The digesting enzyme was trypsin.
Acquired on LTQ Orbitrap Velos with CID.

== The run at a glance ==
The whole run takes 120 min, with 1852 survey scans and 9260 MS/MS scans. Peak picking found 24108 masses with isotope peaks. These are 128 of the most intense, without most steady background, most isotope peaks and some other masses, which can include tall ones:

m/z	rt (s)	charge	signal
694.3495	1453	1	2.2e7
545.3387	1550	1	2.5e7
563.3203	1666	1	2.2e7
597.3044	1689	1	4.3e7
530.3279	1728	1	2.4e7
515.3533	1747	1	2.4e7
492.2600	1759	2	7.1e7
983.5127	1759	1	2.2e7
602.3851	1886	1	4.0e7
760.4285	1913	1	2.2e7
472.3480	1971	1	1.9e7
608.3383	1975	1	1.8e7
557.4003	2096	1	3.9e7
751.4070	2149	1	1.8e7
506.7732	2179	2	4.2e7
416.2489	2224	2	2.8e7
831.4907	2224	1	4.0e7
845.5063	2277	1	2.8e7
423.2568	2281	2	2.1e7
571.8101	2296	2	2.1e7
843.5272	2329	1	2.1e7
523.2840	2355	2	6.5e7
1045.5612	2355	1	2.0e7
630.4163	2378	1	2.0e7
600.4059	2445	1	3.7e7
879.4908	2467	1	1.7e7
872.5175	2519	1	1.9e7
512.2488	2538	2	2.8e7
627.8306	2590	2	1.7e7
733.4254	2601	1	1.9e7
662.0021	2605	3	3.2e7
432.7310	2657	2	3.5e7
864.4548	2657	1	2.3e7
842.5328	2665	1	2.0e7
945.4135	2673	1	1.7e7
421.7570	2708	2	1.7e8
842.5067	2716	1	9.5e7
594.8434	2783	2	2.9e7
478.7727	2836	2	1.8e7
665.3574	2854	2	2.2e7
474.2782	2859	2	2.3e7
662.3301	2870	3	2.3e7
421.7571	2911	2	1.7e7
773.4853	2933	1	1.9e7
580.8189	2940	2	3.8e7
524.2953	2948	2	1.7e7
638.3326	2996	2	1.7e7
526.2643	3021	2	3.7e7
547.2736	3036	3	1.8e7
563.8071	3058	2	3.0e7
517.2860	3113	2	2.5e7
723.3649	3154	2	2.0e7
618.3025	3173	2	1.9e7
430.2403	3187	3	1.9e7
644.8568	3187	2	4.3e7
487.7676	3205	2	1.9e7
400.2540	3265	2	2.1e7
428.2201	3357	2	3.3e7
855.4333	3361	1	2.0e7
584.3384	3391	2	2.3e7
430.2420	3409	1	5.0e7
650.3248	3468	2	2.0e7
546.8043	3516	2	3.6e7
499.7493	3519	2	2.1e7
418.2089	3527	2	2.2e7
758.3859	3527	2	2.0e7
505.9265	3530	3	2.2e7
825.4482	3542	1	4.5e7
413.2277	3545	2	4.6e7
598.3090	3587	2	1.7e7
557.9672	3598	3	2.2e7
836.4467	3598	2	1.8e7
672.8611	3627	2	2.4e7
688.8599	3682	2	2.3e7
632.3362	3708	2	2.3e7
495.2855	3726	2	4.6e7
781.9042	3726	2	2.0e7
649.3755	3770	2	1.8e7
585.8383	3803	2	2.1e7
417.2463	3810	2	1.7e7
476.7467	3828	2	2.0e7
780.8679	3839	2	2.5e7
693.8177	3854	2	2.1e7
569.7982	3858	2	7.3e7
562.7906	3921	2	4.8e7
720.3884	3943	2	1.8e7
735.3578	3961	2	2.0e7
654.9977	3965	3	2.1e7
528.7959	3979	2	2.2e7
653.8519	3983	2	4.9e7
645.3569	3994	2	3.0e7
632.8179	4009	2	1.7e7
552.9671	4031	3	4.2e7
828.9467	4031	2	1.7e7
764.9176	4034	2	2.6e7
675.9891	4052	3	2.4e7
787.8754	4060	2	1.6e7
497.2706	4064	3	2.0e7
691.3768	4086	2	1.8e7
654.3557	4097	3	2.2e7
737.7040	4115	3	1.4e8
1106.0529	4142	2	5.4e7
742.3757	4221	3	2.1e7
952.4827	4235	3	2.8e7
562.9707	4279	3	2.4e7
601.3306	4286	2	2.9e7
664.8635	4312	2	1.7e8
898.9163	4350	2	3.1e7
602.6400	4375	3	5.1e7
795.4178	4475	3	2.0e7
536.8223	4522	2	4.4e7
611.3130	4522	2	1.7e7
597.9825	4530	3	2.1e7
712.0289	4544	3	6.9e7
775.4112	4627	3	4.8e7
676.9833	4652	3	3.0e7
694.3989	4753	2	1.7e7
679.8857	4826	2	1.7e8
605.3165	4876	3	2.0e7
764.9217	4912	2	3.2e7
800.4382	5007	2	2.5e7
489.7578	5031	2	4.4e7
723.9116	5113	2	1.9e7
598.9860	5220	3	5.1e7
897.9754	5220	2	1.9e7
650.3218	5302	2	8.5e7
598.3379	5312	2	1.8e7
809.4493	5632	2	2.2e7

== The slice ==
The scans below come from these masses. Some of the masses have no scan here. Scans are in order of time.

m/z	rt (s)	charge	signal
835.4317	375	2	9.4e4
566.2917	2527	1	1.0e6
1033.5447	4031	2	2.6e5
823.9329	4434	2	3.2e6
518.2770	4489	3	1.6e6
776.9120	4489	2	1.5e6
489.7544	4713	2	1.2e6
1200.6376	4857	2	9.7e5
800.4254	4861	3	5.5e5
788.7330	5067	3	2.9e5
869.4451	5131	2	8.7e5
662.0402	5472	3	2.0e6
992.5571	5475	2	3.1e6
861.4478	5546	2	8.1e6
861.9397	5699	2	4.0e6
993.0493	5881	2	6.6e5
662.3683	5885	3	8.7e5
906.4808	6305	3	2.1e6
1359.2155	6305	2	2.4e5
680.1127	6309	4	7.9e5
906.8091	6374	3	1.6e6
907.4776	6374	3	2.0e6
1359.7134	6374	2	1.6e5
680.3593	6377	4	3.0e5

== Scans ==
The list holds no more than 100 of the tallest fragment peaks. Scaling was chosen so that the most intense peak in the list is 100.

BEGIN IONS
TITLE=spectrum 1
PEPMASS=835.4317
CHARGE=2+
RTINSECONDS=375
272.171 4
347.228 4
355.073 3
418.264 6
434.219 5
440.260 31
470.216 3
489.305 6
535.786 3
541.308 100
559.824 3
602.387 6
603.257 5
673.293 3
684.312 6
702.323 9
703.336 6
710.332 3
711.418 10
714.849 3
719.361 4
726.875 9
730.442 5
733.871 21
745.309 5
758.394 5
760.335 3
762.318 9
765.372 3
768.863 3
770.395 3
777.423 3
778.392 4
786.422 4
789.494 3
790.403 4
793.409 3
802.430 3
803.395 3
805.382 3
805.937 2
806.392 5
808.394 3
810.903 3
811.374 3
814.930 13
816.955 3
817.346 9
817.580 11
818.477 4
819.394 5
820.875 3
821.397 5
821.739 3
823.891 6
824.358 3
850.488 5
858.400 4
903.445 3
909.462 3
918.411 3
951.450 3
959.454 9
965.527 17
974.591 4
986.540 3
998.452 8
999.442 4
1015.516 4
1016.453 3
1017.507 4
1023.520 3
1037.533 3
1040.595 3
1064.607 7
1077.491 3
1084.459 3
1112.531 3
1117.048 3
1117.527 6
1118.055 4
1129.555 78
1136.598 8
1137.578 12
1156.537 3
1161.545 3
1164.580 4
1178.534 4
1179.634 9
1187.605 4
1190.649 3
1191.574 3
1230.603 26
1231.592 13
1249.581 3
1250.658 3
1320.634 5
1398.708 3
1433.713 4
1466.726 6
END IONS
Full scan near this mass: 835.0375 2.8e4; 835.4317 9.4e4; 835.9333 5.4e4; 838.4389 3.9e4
Proposed sequence: TVTDADVDTFIAALSK selected as M+3 [0.99]
Ions assigned: 733.871 y14(2+), 965.527 y9, 1231.592 b12-H2O, 1179.634 y11, 817.346 b8, 702.323 b7, 1064.607 y10, 602.387 y6, 1466.726 y14, 489.305 y5, 684.312 b7-H2O, 418.264 y4, 850.488 y8, 603.257 b6, 1320.634 b13, 347.228 y3, 1433.713 b14, 1250.658 y12, 470.216 b5-H2O, 918.411 b9, 1249.581 b12

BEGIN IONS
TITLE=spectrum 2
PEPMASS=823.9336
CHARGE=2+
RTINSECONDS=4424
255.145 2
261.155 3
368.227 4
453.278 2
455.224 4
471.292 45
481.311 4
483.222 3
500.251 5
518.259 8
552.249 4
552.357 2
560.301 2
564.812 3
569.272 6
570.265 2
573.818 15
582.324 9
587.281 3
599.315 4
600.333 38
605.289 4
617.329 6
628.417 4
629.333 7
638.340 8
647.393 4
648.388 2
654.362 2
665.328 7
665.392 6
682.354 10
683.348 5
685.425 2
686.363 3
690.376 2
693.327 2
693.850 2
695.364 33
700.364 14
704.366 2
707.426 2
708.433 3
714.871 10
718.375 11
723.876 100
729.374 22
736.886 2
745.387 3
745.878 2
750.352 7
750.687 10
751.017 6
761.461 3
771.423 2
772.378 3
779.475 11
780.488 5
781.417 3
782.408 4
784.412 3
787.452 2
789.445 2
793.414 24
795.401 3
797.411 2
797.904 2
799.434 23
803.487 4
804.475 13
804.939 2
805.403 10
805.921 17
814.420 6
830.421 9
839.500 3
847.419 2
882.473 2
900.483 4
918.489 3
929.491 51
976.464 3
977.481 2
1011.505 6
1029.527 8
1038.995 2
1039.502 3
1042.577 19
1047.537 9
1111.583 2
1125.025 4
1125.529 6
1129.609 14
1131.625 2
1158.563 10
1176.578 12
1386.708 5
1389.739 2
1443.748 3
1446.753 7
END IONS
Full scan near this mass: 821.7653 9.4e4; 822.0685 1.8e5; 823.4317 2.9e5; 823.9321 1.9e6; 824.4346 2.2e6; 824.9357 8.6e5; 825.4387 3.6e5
Proposed sequence: SIGPYSLVTQ[Deamidated]Q[Deamidated]PLGGK [0.99]
Ions assigned: 723.876 y14(2+), 929.491 y9, 471.292 y5, 600.333 y6, 695.364 y13(2+), 799.434 b8-H2O, 729.374 y7, 1042.577 y10, 1129.609 y11, 700.364 b7-H2O, 1176.578 b11, 718.375 b7, 714.871 y14-H2O(2+), 1158.563 b11-H2O, 830.421 y8, 1047.537 b10, 1029.527 b10-H2O, 518.259 b5, 1446.753 y14, 500.251 b5-H2O, 1386.708 b13, 605.289 b6, 900.483 b9-H2O, 918.489 b9, 261.155 y3, 686.363 y13-H2O(2+), 1443.748 b14, 587.281 b6-H2O, 1389.739 y13, 690.376 a7, 1111.583 y11-H2O

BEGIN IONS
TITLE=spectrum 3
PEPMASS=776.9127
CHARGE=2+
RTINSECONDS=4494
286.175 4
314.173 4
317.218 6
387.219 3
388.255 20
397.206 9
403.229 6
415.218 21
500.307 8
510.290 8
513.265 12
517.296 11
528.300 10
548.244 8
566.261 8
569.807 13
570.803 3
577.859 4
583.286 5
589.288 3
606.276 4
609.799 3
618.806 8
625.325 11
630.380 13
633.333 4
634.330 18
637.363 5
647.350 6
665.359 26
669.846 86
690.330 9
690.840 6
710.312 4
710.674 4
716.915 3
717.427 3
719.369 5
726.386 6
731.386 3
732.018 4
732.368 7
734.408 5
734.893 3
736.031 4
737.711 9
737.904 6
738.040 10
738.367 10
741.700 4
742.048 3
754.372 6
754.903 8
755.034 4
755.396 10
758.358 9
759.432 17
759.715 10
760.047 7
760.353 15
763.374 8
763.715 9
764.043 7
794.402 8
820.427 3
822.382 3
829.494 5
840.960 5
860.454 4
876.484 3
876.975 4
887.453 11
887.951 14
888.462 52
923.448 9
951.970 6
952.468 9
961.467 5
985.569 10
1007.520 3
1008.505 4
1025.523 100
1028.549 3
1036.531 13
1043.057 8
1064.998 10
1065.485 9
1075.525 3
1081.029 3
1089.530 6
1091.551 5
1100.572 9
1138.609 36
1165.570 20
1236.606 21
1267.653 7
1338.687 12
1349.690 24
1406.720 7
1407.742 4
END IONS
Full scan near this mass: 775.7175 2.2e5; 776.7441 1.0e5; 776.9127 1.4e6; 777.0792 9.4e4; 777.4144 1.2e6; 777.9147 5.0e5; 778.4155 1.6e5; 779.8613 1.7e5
Proposed sequence: TLAEIHEEIEALGK [0.99]
Ions assigned: 1025.523 y9, 669.846 y12(2+), 888.462 y8, 1138.609 y10, 665.359 b6, 1349.690 b12, 1236.606 b11, 415.218 b4, 388.255 y4, 1165.570 b10, 634.330 y11(2+), 569.807 y10(2+), 1036.531 b9, 630.380 y6, 513.265 y9(2+), 1338.687 y12, 625.325 y11-H2O(2+), 517.296 y5, 528.300 b5, 923.448 b8, 397.206 b4-H2O, 618.806 b11(2+), 794.402 b7, 510.290 b5-H2O, 500.307 a5, 1406.720 b13, 1267.653 y11, 317.218 y3, 726.386 y13(2+), 647.350 b6-H2O, 637.363 a6, 583.286 b10(2+), 1008.505 y9-NH3, 286.175 b3, 314.173 int LAE, 1007.520 y9-H2O, 609.799 b11-H2O(2+)

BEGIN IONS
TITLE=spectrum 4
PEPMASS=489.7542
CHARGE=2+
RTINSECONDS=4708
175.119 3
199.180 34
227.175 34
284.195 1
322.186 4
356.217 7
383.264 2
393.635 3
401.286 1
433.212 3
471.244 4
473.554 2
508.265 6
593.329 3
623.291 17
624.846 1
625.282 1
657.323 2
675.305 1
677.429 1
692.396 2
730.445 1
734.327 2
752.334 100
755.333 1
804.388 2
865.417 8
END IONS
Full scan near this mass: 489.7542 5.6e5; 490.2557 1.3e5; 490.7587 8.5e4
Proposed sequence: ILEDWFR [0.99]
Ions assigned: 752.334 y5, 227.175 b2, 199.180 a2, 623.291 y4, 865.417 y6, 356.217 b3, 508.265 y3, 471.244 b4, 322.186 y2, 175.119 y1, 433.212 y6(2+), 657.323 b5, 804.388 b6, 734.327 y5-H2O

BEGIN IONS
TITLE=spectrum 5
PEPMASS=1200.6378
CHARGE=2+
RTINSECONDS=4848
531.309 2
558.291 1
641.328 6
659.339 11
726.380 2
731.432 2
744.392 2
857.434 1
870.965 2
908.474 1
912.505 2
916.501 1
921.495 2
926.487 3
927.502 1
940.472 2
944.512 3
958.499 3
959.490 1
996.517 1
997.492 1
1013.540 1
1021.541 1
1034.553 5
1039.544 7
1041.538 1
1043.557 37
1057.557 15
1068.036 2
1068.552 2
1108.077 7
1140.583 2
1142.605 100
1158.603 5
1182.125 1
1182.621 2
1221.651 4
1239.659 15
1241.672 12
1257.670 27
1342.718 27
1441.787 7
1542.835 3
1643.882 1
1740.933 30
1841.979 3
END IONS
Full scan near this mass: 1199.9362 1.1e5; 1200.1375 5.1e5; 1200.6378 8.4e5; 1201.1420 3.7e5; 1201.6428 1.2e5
Proposed sequence: LAEPFTPTTVTVPENASILEAAK selected as M+1 [0.99]
Ions assigned: 1142.605 y11, 1043.557 y20(2+), 1740.933 y17, 1257.670 b12, 1342.718 y13, 1239.659 b12-H2O, 1057.557 b10, 1241.672 y12, 659.339 b6, 1039.544 b10-H2O, 1108.077 y21(2+), 1441.787 y14, 641.328 b6-H2O, 1158.603 b11, 1034.553 y20-H2O(2+), 1841.979 y18, 1542.835 y15, 921.495 y18(2+), 870.965 y17(2+), 1140.583 b11-H2O, 940.472 b9-H2O, 731.432 y7, 531.309 y5, 916.501 y9, 857.434 b8, 558.291 b5, 1643.882 y16

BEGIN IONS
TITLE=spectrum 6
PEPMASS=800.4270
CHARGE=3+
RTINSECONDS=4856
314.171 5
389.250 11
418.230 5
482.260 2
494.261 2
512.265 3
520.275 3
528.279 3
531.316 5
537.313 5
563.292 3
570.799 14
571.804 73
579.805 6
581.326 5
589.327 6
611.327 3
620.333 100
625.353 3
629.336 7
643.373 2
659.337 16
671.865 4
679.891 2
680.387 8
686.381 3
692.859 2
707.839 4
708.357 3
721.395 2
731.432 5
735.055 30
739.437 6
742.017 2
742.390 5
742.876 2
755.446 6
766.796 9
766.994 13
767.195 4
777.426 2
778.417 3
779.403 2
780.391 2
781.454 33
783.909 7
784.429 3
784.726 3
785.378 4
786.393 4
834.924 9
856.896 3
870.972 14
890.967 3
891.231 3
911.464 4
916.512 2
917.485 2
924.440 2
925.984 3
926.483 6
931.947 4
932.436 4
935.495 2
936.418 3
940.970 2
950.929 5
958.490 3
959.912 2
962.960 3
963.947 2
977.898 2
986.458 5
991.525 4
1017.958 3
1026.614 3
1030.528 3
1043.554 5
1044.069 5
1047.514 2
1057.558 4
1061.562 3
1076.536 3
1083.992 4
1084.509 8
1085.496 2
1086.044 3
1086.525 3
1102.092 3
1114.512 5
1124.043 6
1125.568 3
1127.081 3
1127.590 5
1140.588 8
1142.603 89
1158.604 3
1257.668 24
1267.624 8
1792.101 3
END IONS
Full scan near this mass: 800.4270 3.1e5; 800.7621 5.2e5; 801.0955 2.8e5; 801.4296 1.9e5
Proposed sequence: LAEPFTPTTVTVPENASILEAAK [0.90]
Ions assigned: 1142.603 y11, 571.804 y11(2+), 1257.668 b12, 659.337 b6, 870.972 y17(2+), 1140.588 b11-H2O, 1043.554 y20(2+), 731.432 y7, 418.230 y4, 314.171 b3, 531.316 y5, 671.865 y13(2+), 1057.558 b10, 563.292 y11-NH3(2+), 1158.604 b11, 958.490 b9, 1125.568 y11-NH3, 721.395 y14(2+), 916.512 y9

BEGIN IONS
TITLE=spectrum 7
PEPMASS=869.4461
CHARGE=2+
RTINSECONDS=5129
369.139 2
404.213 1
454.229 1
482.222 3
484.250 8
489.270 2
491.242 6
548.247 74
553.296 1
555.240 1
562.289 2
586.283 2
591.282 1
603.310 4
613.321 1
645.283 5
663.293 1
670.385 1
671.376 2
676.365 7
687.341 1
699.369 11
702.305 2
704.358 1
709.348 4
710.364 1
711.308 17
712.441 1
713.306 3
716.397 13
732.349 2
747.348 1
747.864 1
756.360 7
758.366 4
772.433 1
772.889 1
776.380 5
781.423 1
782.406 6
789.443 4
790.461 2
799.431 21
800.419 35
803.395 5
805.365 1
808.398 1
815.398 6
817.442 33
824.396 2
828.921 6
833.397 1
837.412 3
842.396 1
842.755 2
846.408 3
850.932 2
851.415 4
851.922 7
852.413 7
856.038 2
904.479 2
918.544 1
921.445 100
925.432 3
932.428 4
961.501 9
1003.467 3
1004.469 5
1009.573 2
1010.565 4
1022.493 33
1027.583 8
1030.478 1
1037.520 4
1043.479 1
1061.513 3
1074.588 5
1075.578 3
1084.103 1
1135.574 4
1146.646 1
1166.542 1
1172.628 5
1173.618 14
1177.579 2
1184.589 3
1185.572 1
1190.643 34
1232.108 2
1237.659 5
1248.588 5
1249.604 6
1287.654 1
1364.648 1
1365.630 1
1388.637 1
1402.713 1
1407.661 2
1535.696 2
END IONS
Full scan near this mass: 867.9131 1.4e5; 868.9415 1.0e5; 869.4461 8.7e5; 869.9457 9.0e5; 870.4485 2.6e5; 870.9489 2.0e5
Proposed sequence: ILFDNLTPLYPM[Oxidation]ER [0.99]
Ions assigned: 921.445 y7, 548.247 y4, 800.419 b7-NH3, 1190.643 b10, 817.442 b7, 1022.493 y8, 799.431 b7-H2O, 711.308 y5, 1173.618 b10-NH3, 716.397 b6, 699.369 b6-NH3, 1027.583 b9, 484.250 y4-CH4SO, 756.360 y12(2+), 1172.628 b10-H2O, 789.443 a7, 1135.574 y9, 603.310 b5, 586.283 b5-NH3, 489.270 b4, 1009.573 b9-H2O, 824.396 y6, 1364.648 y11, 747.348 y12-H2O(2+)

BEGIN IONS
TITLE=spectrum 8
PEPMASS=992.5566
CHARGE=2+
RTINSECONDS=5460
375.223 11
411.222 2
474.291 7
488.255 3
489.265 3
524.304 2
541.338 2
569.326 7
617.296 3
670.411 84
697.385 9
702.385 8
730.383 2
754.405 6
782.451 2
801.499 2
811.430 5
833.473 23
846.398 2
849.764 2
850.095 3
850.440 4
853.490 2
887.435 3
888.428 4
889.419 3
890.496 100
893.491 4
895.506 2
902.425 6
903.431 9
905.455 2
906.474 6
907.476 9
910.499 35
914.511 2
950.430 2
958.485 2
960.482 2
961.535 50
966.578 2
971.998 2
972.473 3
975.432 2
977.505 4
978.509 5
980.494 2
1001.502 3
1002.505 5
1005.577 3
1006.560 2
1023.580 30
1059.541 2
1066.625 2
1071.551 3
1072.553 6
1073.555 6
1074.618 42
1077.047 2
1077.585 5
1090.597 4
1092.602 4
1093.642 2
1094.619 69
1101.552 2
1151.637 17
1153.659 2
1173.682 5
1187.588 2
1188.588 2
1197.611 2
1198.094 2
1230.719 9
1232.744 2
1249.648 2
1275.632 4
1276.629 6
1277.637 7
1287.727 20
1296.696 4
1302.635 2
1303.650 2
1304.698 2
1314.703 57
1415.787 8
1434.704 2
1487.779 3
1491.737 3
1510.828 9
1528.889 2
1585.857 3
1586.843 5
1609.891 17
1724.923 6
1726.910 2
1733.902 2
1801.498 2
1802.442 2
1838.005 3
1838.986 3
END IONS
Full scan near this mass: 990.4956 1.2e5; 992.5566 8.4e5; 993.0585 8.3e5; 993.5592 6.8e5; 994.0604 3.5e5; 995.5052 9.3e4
Proposed sequence: GVVEALQGGVLAGYPVVDLK [0.99]
Ions assigned: 890.496 y8, 670.411 y6, 1094.619 b12, 1314.703 b14, 961.535 y9, 1074.618 y10, 910.499 b10, 1023.580 b11, 833.473 y7, 1287.727 y13, 1609.891 b17, 1151.637 b13, 375.223 y3, 1510.828 b16, 697.385 b7, 1415.787 y14, 474.291 y4, 569.326 b6, 754.405 b8, 1724.923 b18, 1077.585 b12-NH3, 1173.682 y11, 811.430 b9, 1296.696 b14-H2O, 1838.005 b19, 1005.577 b11-H2O, 524.304 int PVVDL, 411.222 int PVVD, 914.511 y18(2+), 1006.560 b11-NH3, 1066.625 a12

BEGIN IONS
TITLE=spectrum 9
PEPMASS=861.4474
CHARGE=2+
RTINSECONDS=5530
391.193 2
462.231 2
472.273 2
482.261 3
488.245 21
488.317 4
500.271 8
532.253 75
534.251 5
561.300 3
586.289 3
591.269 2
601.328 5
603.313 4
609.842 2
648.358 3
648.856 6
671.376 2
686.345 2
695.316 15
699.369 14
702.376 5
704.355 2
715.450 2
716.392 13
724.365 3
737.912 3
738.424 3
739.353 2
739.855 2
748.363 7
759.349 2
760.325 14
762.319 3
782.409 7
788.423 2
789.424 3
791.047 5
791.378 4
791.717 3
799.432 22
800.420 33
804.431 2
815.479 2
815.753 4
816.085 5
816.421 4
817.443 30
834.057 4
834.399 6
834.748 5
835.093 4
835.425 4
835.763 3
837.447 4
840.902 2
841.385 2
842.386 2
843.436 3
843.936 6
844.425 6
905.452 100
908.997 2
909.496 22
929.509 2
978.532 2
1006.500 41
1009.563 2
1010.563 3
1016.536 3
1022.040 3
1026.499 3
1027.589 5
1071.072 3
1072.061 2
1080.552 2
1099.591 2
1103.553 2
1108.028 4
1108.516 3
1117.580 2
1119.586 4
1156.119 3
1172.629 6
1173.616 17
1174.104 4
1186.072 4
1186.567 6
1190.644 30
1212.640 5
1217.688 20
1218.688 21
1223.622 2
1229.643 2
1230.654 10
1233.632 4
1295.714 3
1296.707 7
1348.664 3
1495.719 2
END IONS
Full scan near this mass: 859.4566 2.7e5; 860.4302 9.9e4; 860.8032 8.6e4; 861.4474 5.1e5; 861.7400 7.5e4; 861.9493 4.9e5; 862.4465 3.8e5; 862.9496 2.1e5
Against scan 7, the neutral mass is about 16.00 Da lighter. Shared peaks include scan 7's b5, b6, b7, b9 and b10. Shifted by that mass: that scan's y4 to 532.253, y5 to 695.316, y7 to 905.452, y8 to 1006.500, y9 to 1119.586.
Proposed sequence: ILFDNLTPLYPMER [0.99]
Ions assigned: 905.452 y7, 532.253 y4, 1006.500 y8, 800.420 b7-NH3, 817.443 b7, 1190.644 b10, 799.432 b7-H2O, 1173.616 b10-NH3, 695.316 y5, 699.369 b6-NH3, 716.392 b6, 748.363 y12(2+), 1172.629 b10-H2O, 1027.589 b9, 791.378 y6-NH3, 1119.586 y9, 1233.632 y10, 603.313 b5, 1010.563 b9-NH3, 586.289 b5-NH3, 1348.664 y11, 739.855 y12-NH3(2+), 739.353 y12-H2O(2+), 1495.719 y12, 1009.563 b9-H2O

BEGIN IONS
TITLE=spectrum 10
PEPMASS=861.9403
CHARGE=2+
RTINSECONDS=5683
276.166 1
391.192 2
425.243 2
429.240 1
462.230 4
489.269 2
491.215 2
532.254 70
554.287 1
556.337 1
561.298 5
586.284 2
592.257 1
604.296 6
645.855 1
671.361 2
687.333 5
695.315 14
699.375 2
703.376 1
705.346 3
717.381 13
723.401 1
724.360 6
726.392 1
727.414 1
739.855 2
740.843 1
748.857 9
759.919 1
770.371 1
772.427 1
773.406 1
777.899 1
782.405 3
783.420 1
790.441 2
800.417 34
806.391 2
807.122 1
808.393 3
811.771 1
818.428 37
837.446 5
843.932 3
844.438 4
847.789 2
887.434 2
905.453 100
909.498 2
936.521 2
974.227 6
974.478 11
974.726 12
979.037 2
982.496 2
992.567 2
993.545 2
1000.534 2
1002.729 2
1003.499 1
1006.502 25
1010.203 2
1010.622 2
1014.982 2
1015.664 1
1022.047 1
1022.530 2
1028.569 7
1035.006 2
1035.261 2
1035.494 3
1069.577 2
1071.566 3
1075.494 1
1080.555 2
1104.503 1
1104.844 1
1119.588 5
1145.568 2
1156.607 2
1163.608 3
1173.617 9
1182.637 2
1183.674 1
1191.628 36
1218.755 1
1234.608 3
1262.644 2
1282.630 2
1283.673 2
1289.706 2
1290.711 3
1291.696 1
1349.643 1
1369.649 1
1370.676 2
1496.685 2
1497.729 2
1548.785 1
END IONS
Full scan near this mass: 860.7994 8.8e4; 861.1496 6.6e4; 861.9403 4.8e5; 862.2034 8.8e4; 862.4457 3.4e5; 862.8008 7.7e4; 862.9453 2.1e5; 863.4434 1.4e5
Relative to scan 9, this peptide measures about 0.99 Da heavier. Shared peaks include that scan's y4, y5, y7, y8 and y9. Shifted by that mass: scan 9's b5 to 604.296, b6 to 717.381, b7 to 818.428, b9 to 1028.569, b10 to 1191.628.
Proposed sequence: ILFDN[Deamidated]LTPLYPMER [0.99]
Ions assigned: 905.453 y7, 532.254 y4, 818.428 b7, 1191.628 b10, 800.417 b7-H2O, 1006.502 y8, 695.315 y5, 717.381 b6, 748.857 y12(2+), 1173.617 b10-H2O, 1028.569 b9, 604.296 b5, 1119.588 y9, 1234.608 y10, 808.393 y6, 489.269 b4, 586.284 b5-H2O, 739.855 y12-H2O(2+), 699.375 b6-H2O, 491.215 int LFDN[Deamidated], 887.434 y7-H2O, 1349.643 y11, 1548.785 b13

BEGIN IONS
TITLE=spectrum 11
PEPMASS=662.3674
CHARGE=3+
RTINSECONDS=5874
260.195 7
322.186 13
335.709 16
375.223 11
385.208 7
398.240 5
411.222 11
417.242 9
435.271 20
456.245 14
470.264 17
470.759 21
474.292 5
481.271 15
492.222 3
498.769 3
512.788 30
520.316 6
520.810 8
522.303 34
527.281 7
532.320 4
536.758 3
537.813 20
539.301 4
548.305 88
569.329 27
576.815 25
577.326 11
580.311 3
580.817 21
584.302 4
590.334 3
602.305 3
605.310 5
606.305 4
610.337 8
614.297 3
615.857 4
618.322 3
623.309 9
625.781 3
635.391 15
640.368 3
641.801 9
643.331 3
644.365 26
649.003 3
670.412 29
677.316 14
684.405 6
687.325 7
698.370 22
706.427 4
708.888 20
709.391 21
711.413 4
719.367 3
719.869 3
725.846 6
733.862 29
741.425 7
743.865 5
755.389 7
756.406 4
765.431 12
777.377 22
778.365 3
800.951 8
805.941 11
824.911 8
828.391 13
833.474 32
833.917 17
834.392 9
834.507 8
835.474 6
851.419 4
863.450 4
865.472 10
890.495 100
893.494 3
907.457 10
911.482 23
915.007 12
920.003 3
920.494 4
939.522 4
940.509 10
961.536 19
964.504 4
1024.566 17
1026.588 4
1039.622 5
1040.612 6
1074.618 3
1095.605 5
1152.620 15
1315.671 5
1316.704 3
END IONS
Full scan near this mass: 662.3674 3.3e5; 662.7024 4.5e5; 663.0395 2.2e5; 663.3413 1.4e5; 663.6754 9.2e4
Compared with scan 8, this peptide measures about 0.98 Da heavier. The peaks in common include that scan's b6, y3, y4, y6, y7, y8, y9 and y10. Shifted by that mass: scan 8's b7 to 698.370, b8 to 755.389, b10 to 911.482, b11 to 1024.566, b12 to 1095.605.
Proposed sequence: GVVEALQ[Deamidated]GGVLAGYPVVDLK [0.99]
Ions assigned: 890.495 y8, 833.474 y7, 670.412 y6, 569.329 b6, 644.365 y13(2+), 911.482 b10, 698.370 b7, 709.391 y14(2+) iso1, 708.888 y14(2+), 537.813 y10(2+), 961.536 y9, 1024.566 b11, 335.709 y6(2+), 481.271 y9(2+), 1152.620 b13, 456.245 b5, 915.007 y18(2+), 765.431 y15(2+), 411.222 int PVVD, 375.223 y3, 865.472 y17(2+), 417.242 y7(2+), 800.951 y16(2+), 610.337 y18(3+), 260.195 y2, 385.208 b4, 755.389 b8, 474.292 y4, 1095.605 b12, 615.857 y12(2+), 1074.618 y10

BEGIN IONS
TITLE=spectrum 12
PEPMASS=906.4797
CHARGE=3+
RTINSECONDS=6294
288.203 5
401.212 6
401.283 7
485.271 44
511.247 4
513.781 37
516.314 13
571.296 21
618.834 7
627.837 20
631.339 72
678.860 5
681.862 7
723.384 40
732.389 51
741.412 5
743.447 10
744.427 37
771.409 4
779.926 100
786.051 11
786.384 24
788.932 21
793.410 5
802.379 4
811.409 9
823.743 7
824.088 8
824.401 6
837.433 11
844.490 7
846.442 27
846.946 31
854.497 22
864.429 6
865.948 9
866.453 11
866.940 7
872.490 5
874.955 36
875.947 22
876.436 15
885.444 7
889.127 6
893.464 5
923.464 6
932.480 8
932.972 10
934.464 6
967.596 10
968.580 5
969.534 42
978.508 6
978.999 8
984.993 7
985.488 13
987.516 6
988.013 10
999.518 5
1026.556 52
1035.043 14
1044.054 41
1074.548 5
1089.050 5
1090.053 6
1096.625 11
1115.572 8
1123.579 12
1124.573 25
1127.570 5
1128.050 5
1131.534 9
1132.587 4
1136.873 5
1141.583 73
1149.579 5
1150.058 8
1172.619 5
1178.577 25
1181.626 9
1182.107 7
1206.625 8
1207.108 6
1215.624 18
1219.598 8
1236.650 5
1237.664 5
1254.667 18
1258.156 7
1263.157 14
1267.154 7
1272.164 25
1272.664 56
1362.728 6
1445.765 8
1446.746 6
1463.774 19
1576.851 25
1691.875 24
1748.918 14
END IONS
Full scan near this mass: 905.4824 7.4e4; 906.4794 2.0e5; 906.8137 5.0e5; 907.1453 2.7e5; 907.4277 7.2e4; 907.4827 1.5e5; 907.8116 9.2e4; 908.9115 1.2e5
Proposed sequence: ALTAIAEALLEHETLDGPQIDDLIR [0.99]
Ions assigned: 779.926 b15-H2O(2+), 1141.583 y10, 631.339 y5, 1272.664 b24(2+) iso1, 1026.556 y9, 732.389 b14(2+), 485.271 y8(2+), 969.534 y8, 1044.054 b20(2+), 723.384 b14-H2O(2+), 744.427 y6, 513.781 y9(2+), 874.955 b17(2+), 846.946 b16(2+) iso1, 846.442 b16(2+), 1272.164 b24(2+), 1576.851 b15, 1124.573 y20(2+), 1691.875 b16, 854.497 b9, 788.932 b15(2+), 571.296 y10(2+), 627.837 y11(2+), 1463.774 b14, 1254.667 y11, 1215.624 b23(2+), 1035.043 b20-H2O(2+), 1263.157 b24-H2O(2+), 1748.918 b17, 516.314 y4, 1123.579 y10-H2O, 837.433 b16-H2O(2+), 1096.625 b11, 866.453 b17-H2O(2+) iso1, 988.013 b19(2+) iso1, 811.409 y14(2+), 865.948 b17-H2O(2+), 1115.572 y20-H2O(2+), 978.999 b19-NH3(2+), 1445.765 b14-H2O, 1206.625 b23-H2O(2+), 932.480 y16(2+), 1258.156 y23-H2O(2+), 401.283 y3, 681.862 b13(2+), 1267.154 y23(2+), 618.834 y11-H2O(2+), 987.516 b19(2+), 1207.108 b23-NH3(2+), 978.508 b19-H2O(2+), 923.464 y16-H2O(2+), 1362.728 b13, 741.412 b8, 1089.050 y19(2+), 872.490 y7, 288.203 y2, 1237.664 y11-H2O iso1, 1236.650 y11-H2O

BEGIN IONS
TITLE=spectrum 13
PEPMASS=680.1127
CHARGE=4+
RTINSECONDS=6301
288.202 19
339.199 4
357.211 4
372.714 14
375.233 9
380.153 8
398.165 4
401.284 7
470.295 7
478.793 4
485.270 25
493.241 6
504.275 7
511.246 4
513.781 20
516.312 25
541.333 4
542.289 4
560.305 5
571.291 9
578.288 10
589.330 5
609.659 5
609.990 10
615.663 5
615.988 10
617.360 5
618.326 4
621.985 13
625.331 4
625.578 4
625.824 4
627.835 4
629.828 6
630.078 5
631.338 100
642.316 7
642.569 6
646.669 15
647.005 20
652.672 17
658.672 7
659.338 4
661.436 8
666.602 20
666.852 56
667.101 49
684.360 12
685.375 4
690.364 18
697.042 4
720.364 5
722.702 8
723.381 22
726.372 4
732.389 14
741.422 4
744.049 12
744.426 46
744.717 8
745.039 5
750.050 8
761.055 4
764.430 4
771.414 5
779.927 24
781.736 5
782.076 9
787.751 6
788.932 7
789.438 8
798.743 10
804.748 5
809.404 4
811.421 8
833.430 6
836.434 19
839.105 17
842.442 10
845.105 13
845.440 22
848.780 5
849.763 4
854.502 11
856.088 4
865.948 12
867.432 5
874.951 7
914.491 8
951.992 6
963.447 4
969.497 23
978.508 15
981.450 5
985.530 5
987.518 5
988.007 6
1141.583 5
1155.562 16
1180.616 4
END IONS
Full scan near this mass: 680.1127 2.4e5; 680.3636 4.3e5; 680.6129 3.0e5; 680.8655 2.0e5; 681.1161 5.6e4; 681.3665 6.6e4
The same neutral mass as scan 12, in a different charge state and at about the same time. Recurring here: scan 12's y4, y5, y6, y8(2+), y9(2+), y10, y10(2+) and y11(2+).
Proposed sequence: ALTAIAEALLEHETLDGPQIDDLIR [0.99]
Ions assigned: 631.338 y5, 744.426 y6, 516.312 y4, 485.270 y8(2+), 779.927 b15-H2O(2+), 723.381 b14-H2O(2+), 845.440 y23(3+) iso1, 513.781 y9(2+), 288.202 y2, 978.508 b19-H2O(2+), 732.389 b14(2+), 372.714 y6(2+), 621.985 y16(3+), 845.105 y23(3+), 865.948 b17-H2O(2+), 854.502 b9, 571.291 y10(2+), 750.050 y20(3+), 789.438 b15(2+) iso1, 401.284 y3, 788.932 b15(2+), 470.295 b5, 874.951 b17(2+), 787.751 y21(3+), 1141.583 y10, 987.518 b19(2+), 726.372 y19(3+), 398.165 int DGPQ, 339.199 b4-H2O, 541.333 b6, 627.835 y11(2+), 357.211 b4

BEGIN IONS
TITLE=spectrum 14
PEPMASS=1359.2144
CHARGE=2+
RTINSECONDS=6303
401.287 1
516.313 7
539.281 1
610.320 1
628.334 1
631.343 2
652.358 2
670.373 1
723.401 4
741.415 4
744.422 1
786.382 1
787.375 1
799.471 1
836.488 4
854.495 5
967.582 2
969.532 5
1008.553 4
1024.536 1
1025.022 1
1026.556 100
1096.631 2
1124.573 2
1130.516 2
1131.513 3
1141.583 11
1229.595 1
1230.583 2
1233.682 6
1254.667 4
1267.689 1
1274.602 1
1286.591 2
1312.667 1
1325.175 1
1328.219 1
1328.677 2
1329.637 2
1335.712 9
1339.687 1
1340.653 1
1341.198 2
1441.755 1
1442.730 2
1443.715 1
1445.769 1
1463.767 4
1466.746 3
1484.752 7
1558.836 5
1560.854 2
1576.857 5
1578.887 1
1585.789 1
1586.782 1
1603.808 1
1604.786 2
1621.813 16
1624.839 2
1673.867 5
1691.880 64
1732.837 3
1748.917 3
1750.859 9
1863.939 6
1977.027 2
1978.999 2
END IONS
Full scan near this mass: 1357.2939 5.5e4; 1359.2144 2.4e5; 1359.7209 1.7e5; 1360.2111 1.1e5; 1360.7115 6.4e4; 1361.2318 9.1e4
Same neutral mass as scan 12, at another charge and at about the same time. The peaks in common include that scan's y4, y5, y6, y8, y9, y10, y11 and y20(2+).
Proposed sequence: ALTAIAEALLEHETLDGPQIDDLIR [0.99]
Ions assigned: 1026.556 y9, 1691.880 b16, 1621.813 y14, 1141.583 y10, 1750.859 y15, 516.313 y4, 1484.752 y13, 1233.682 b12, 1863.939 y16, 1576.857 b15, 854.495 b9, 1558.836 b15-H2O, 1673.867 b16-H2O, 969.532 y8, 1254.667 y11, 836.488 b9-H2O, 1463.767 b14, 741.415 b8, 1008.553 y9-H2O, 723.401 b8-H2O, 1748.917 b17, 1732.837 y15-H2O, 1466.746 y13-H2O, 631.343 y5, 1977.027 y17, 967.582 b10, 1096.631 b11, 1124.573 y20(2+), 652.358 b7-H2O, 1604.786 y14-NH3, 401.287 y3, 1603.808 y14-H2O, 670.373 b7, 744.422 y6, 1445.769 b14-H2O, 1024.536 y18(2+)

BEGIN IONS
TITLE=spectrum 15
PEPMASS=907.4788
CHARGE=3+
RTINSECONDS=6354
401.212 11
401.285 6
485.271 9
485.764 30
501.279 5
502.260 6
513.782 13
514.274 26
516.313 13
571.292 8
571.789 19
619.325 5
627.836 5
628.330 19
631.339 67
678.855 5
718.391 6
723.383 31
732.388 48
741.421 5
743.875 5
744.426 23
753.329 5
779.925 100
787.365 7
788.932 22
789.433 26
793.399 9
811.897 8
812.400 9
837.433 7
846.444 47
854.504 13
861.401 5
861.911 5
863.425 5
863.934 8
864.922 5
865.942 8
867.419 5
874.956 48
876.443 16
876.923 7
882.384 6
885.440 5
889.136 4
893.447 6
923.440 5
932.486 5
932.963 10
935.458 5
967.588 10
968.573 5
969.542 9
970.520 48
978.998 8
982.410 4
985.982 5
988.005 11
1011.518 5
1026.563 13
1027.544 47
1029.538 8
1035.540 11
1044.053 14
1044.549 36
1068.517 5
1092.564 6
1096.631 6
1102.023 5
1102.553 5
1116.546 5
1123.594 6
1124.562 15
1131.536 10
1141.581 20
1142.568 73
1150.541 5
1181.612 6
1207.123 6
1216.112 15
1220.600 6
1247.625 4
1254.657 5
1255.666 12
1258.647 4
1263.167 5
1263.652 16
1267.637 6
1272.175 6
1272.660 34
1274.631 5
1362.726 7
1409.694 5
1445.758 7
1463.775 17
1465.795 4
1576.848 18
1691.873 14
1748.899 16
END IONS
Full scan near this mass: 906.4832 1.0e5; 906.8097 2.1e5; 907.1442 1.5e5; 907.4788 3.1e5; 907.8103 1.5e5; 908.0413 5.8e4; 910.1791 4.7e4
Proposed sequence: ALTAIAEALLEHETLDGPQ[Deamidated]IDDLIR selected as M+2 [0.90]
Ions assigned: 779.925 b15-H2O(2+), 1142.568 y10, 631.339 y5, 732.388 b14(2+), 874.956 b17(2+), 970.520 y8, 1027.544 y9, 846.444 b16(2+), 1044.549 b20(2+), 1272.660 b24(2+), 723.383 b14-H2O(2+), 485.764 y8(2+), 789.433 b15(2+) iso1, 514.274 y9(2+), 744.426 y6, 788.932 b15(2+), 571.789 y10(2+), 628.330 y11(2+), 1576.848 b15, 1463.775 b14, 1263.652 b24-H2O(2+), 1748.899 b17, 1216.112 b23(2+), 1124.562 y10-H2O, 1691.873 b16, 516.313 y4, 854.504 b9, 1255.666 y11, 1035.540 b20-H2O(2+), 988.005 b19(2+), 932.963 y16(2+), 967.588 b10, 812.400 y14(2+) iso1, 865.942 b17-H2O(2+), 811.897 y14(2+), 978.998 b19-H2O(2+), 837.433 b16-H2O(2+), 1445.758 b14-H2O, 1362.726 b13, 1096.631 b11, 1207.123 b23-H2O(2+), 1181.612 y21(2+), 1267.637 y23(2+), 401.285 y3, 619.325 y11-H2O(2+), 678.855 y12(2+), 867.419 y15-H2O(2+), 741.421 b8, 1116.546 y20-NH3(2+), 1258.647 y23-H2O(2+)

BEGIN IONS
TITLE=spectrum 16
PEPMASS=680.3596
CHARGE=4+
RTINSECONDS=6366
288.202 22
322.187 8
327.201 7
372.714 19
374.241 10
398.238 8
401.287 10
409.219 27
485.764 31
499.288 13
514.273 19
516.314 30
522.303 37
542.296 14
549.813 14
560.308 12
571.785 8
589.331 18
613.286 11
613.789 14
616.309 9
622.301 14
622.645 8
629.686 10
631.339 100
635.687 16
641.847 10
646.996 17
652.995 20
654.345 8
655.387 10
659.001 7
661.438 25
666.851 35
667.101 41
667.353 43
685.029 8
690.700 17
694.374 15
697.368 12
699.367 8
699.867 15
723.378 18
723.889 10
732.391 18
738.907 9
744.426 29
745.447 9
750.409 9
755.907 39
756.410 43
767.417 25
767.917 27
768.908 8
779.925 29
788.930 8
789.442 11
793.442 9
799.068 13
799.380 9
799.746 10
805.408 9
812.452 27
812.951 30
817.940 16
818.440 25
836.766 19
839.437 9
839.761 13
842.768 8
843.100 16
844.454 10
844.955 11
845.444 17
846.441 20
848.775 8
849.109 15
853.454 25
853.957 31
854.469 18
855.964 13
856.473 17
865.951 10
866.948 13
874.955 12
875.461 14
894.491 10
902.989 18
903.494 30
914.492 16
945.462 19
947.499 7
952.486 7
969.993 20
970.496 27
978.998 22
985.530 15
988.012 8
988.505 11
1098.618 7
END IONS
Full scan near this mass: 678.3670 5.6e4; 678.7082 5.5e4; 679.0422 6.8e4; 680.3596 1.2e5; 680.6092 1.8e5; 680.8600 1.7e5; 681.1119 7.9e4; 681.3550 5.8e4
Compared with scan 13, this peptide measures about 0.99 Da heavier. Shared peaks include that scan's b15(2+), b17(2+), y2, y3, y4, y5, y6 and y6(2+). Moved by the same mass, divided by the ion's charge: scan 13's b19(2+) to 988.012, y8(2+) to 485.764, y9(2+) to 514.273, y10(2+) to 571.785, y23(3+) to 845.444.
Proposed sequence: ALTAIAEALLEHETLDGPQ[Deamidated]IDDLIR [0.85] / anything else [0.15]
Ions assigned: 631.339 y5, 485.764 y8(2+), 516.314 y4, 744.426 y6, 779.925 b15-H2O(2+), 288.202 y2, 978.998 b19-H2O(2+), 846.441 b16(2+), 514.273 y9(2+), 372.714 y6(2+), 723.378 b14-H2O(2+), 732.391 b14(2+), 845.444 y23(3+), 914.492 b18-H2O(2+), 875.461 b17(2+) iso1, 499.288 y4-NH3, 874.955 b17(2+), 988.505 b19(2+) iso1, 865.951 b17-H2O(2+), 401.287 y3, 571.785 y10(2+), 788.930 b15(2+), 988.012 b19(2+)

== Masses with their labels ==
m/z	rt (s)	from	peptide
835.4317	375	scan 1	TVTDADVDTFIAALSK selected as M+3
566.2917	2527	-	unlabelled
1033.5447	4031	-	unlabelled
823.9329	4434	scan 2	SIGPYSLVTQ[Deamidated]Q[Deamidated]PLGGK
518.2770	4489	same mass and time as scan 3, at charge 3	TLAEIHEEIEALGK
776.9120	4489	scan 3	TLAEIHEEIEALGK
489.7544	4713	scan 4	ILEDWFR
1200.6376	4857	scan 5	LAEPFTPTTVTVPENASILEAAK selected as M+1
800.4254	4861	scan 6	LAEPFTPTTVTVPENASILEAAK
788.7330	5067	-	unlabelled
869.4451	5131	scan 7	ILFDNLTPLYPM[Oxidation]ER
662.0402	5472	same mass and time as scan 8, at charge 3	GVVEALQGGVLAGYPVVDLK
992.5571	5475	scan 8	GVVEALQGGVLAGYPVVDLK
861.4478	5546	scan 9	ILFDNLTPLYPMER
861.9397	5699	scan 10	ILFDN[Deamidated]LTPLYPMER
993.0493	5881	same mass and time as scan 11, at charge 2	GVVEALQ[Deamidated]GGVLAGYPVVDLK
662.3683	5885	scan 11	GVVEALQ[Deamidated]GGVLAGYPVVDLK
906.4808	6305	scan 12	ALTAIAEALLEHETLDGPQIDDLIR
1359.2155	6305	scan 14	ALTAIAEALLEHETLDGPQIDDLIR
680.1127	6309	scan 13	ALTAIAEALLEHETLDGPQIDDLIR
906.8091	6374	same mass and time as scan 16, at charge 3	ALTAIAEALLEHETLDGPQ[Deamidated]IDDLIR
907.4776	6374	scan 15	ALTAIAEALLEHETLDGPQ[Deamidated]IDDLIR selected as M+2
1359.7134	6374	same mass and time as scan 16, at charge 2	ALTAIAEALLEHETLDGPQ[Deamidated]IDDLIR
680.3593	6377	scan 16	ALTAIAEALLEHETLDGPQ[Deamidated]IDDLIR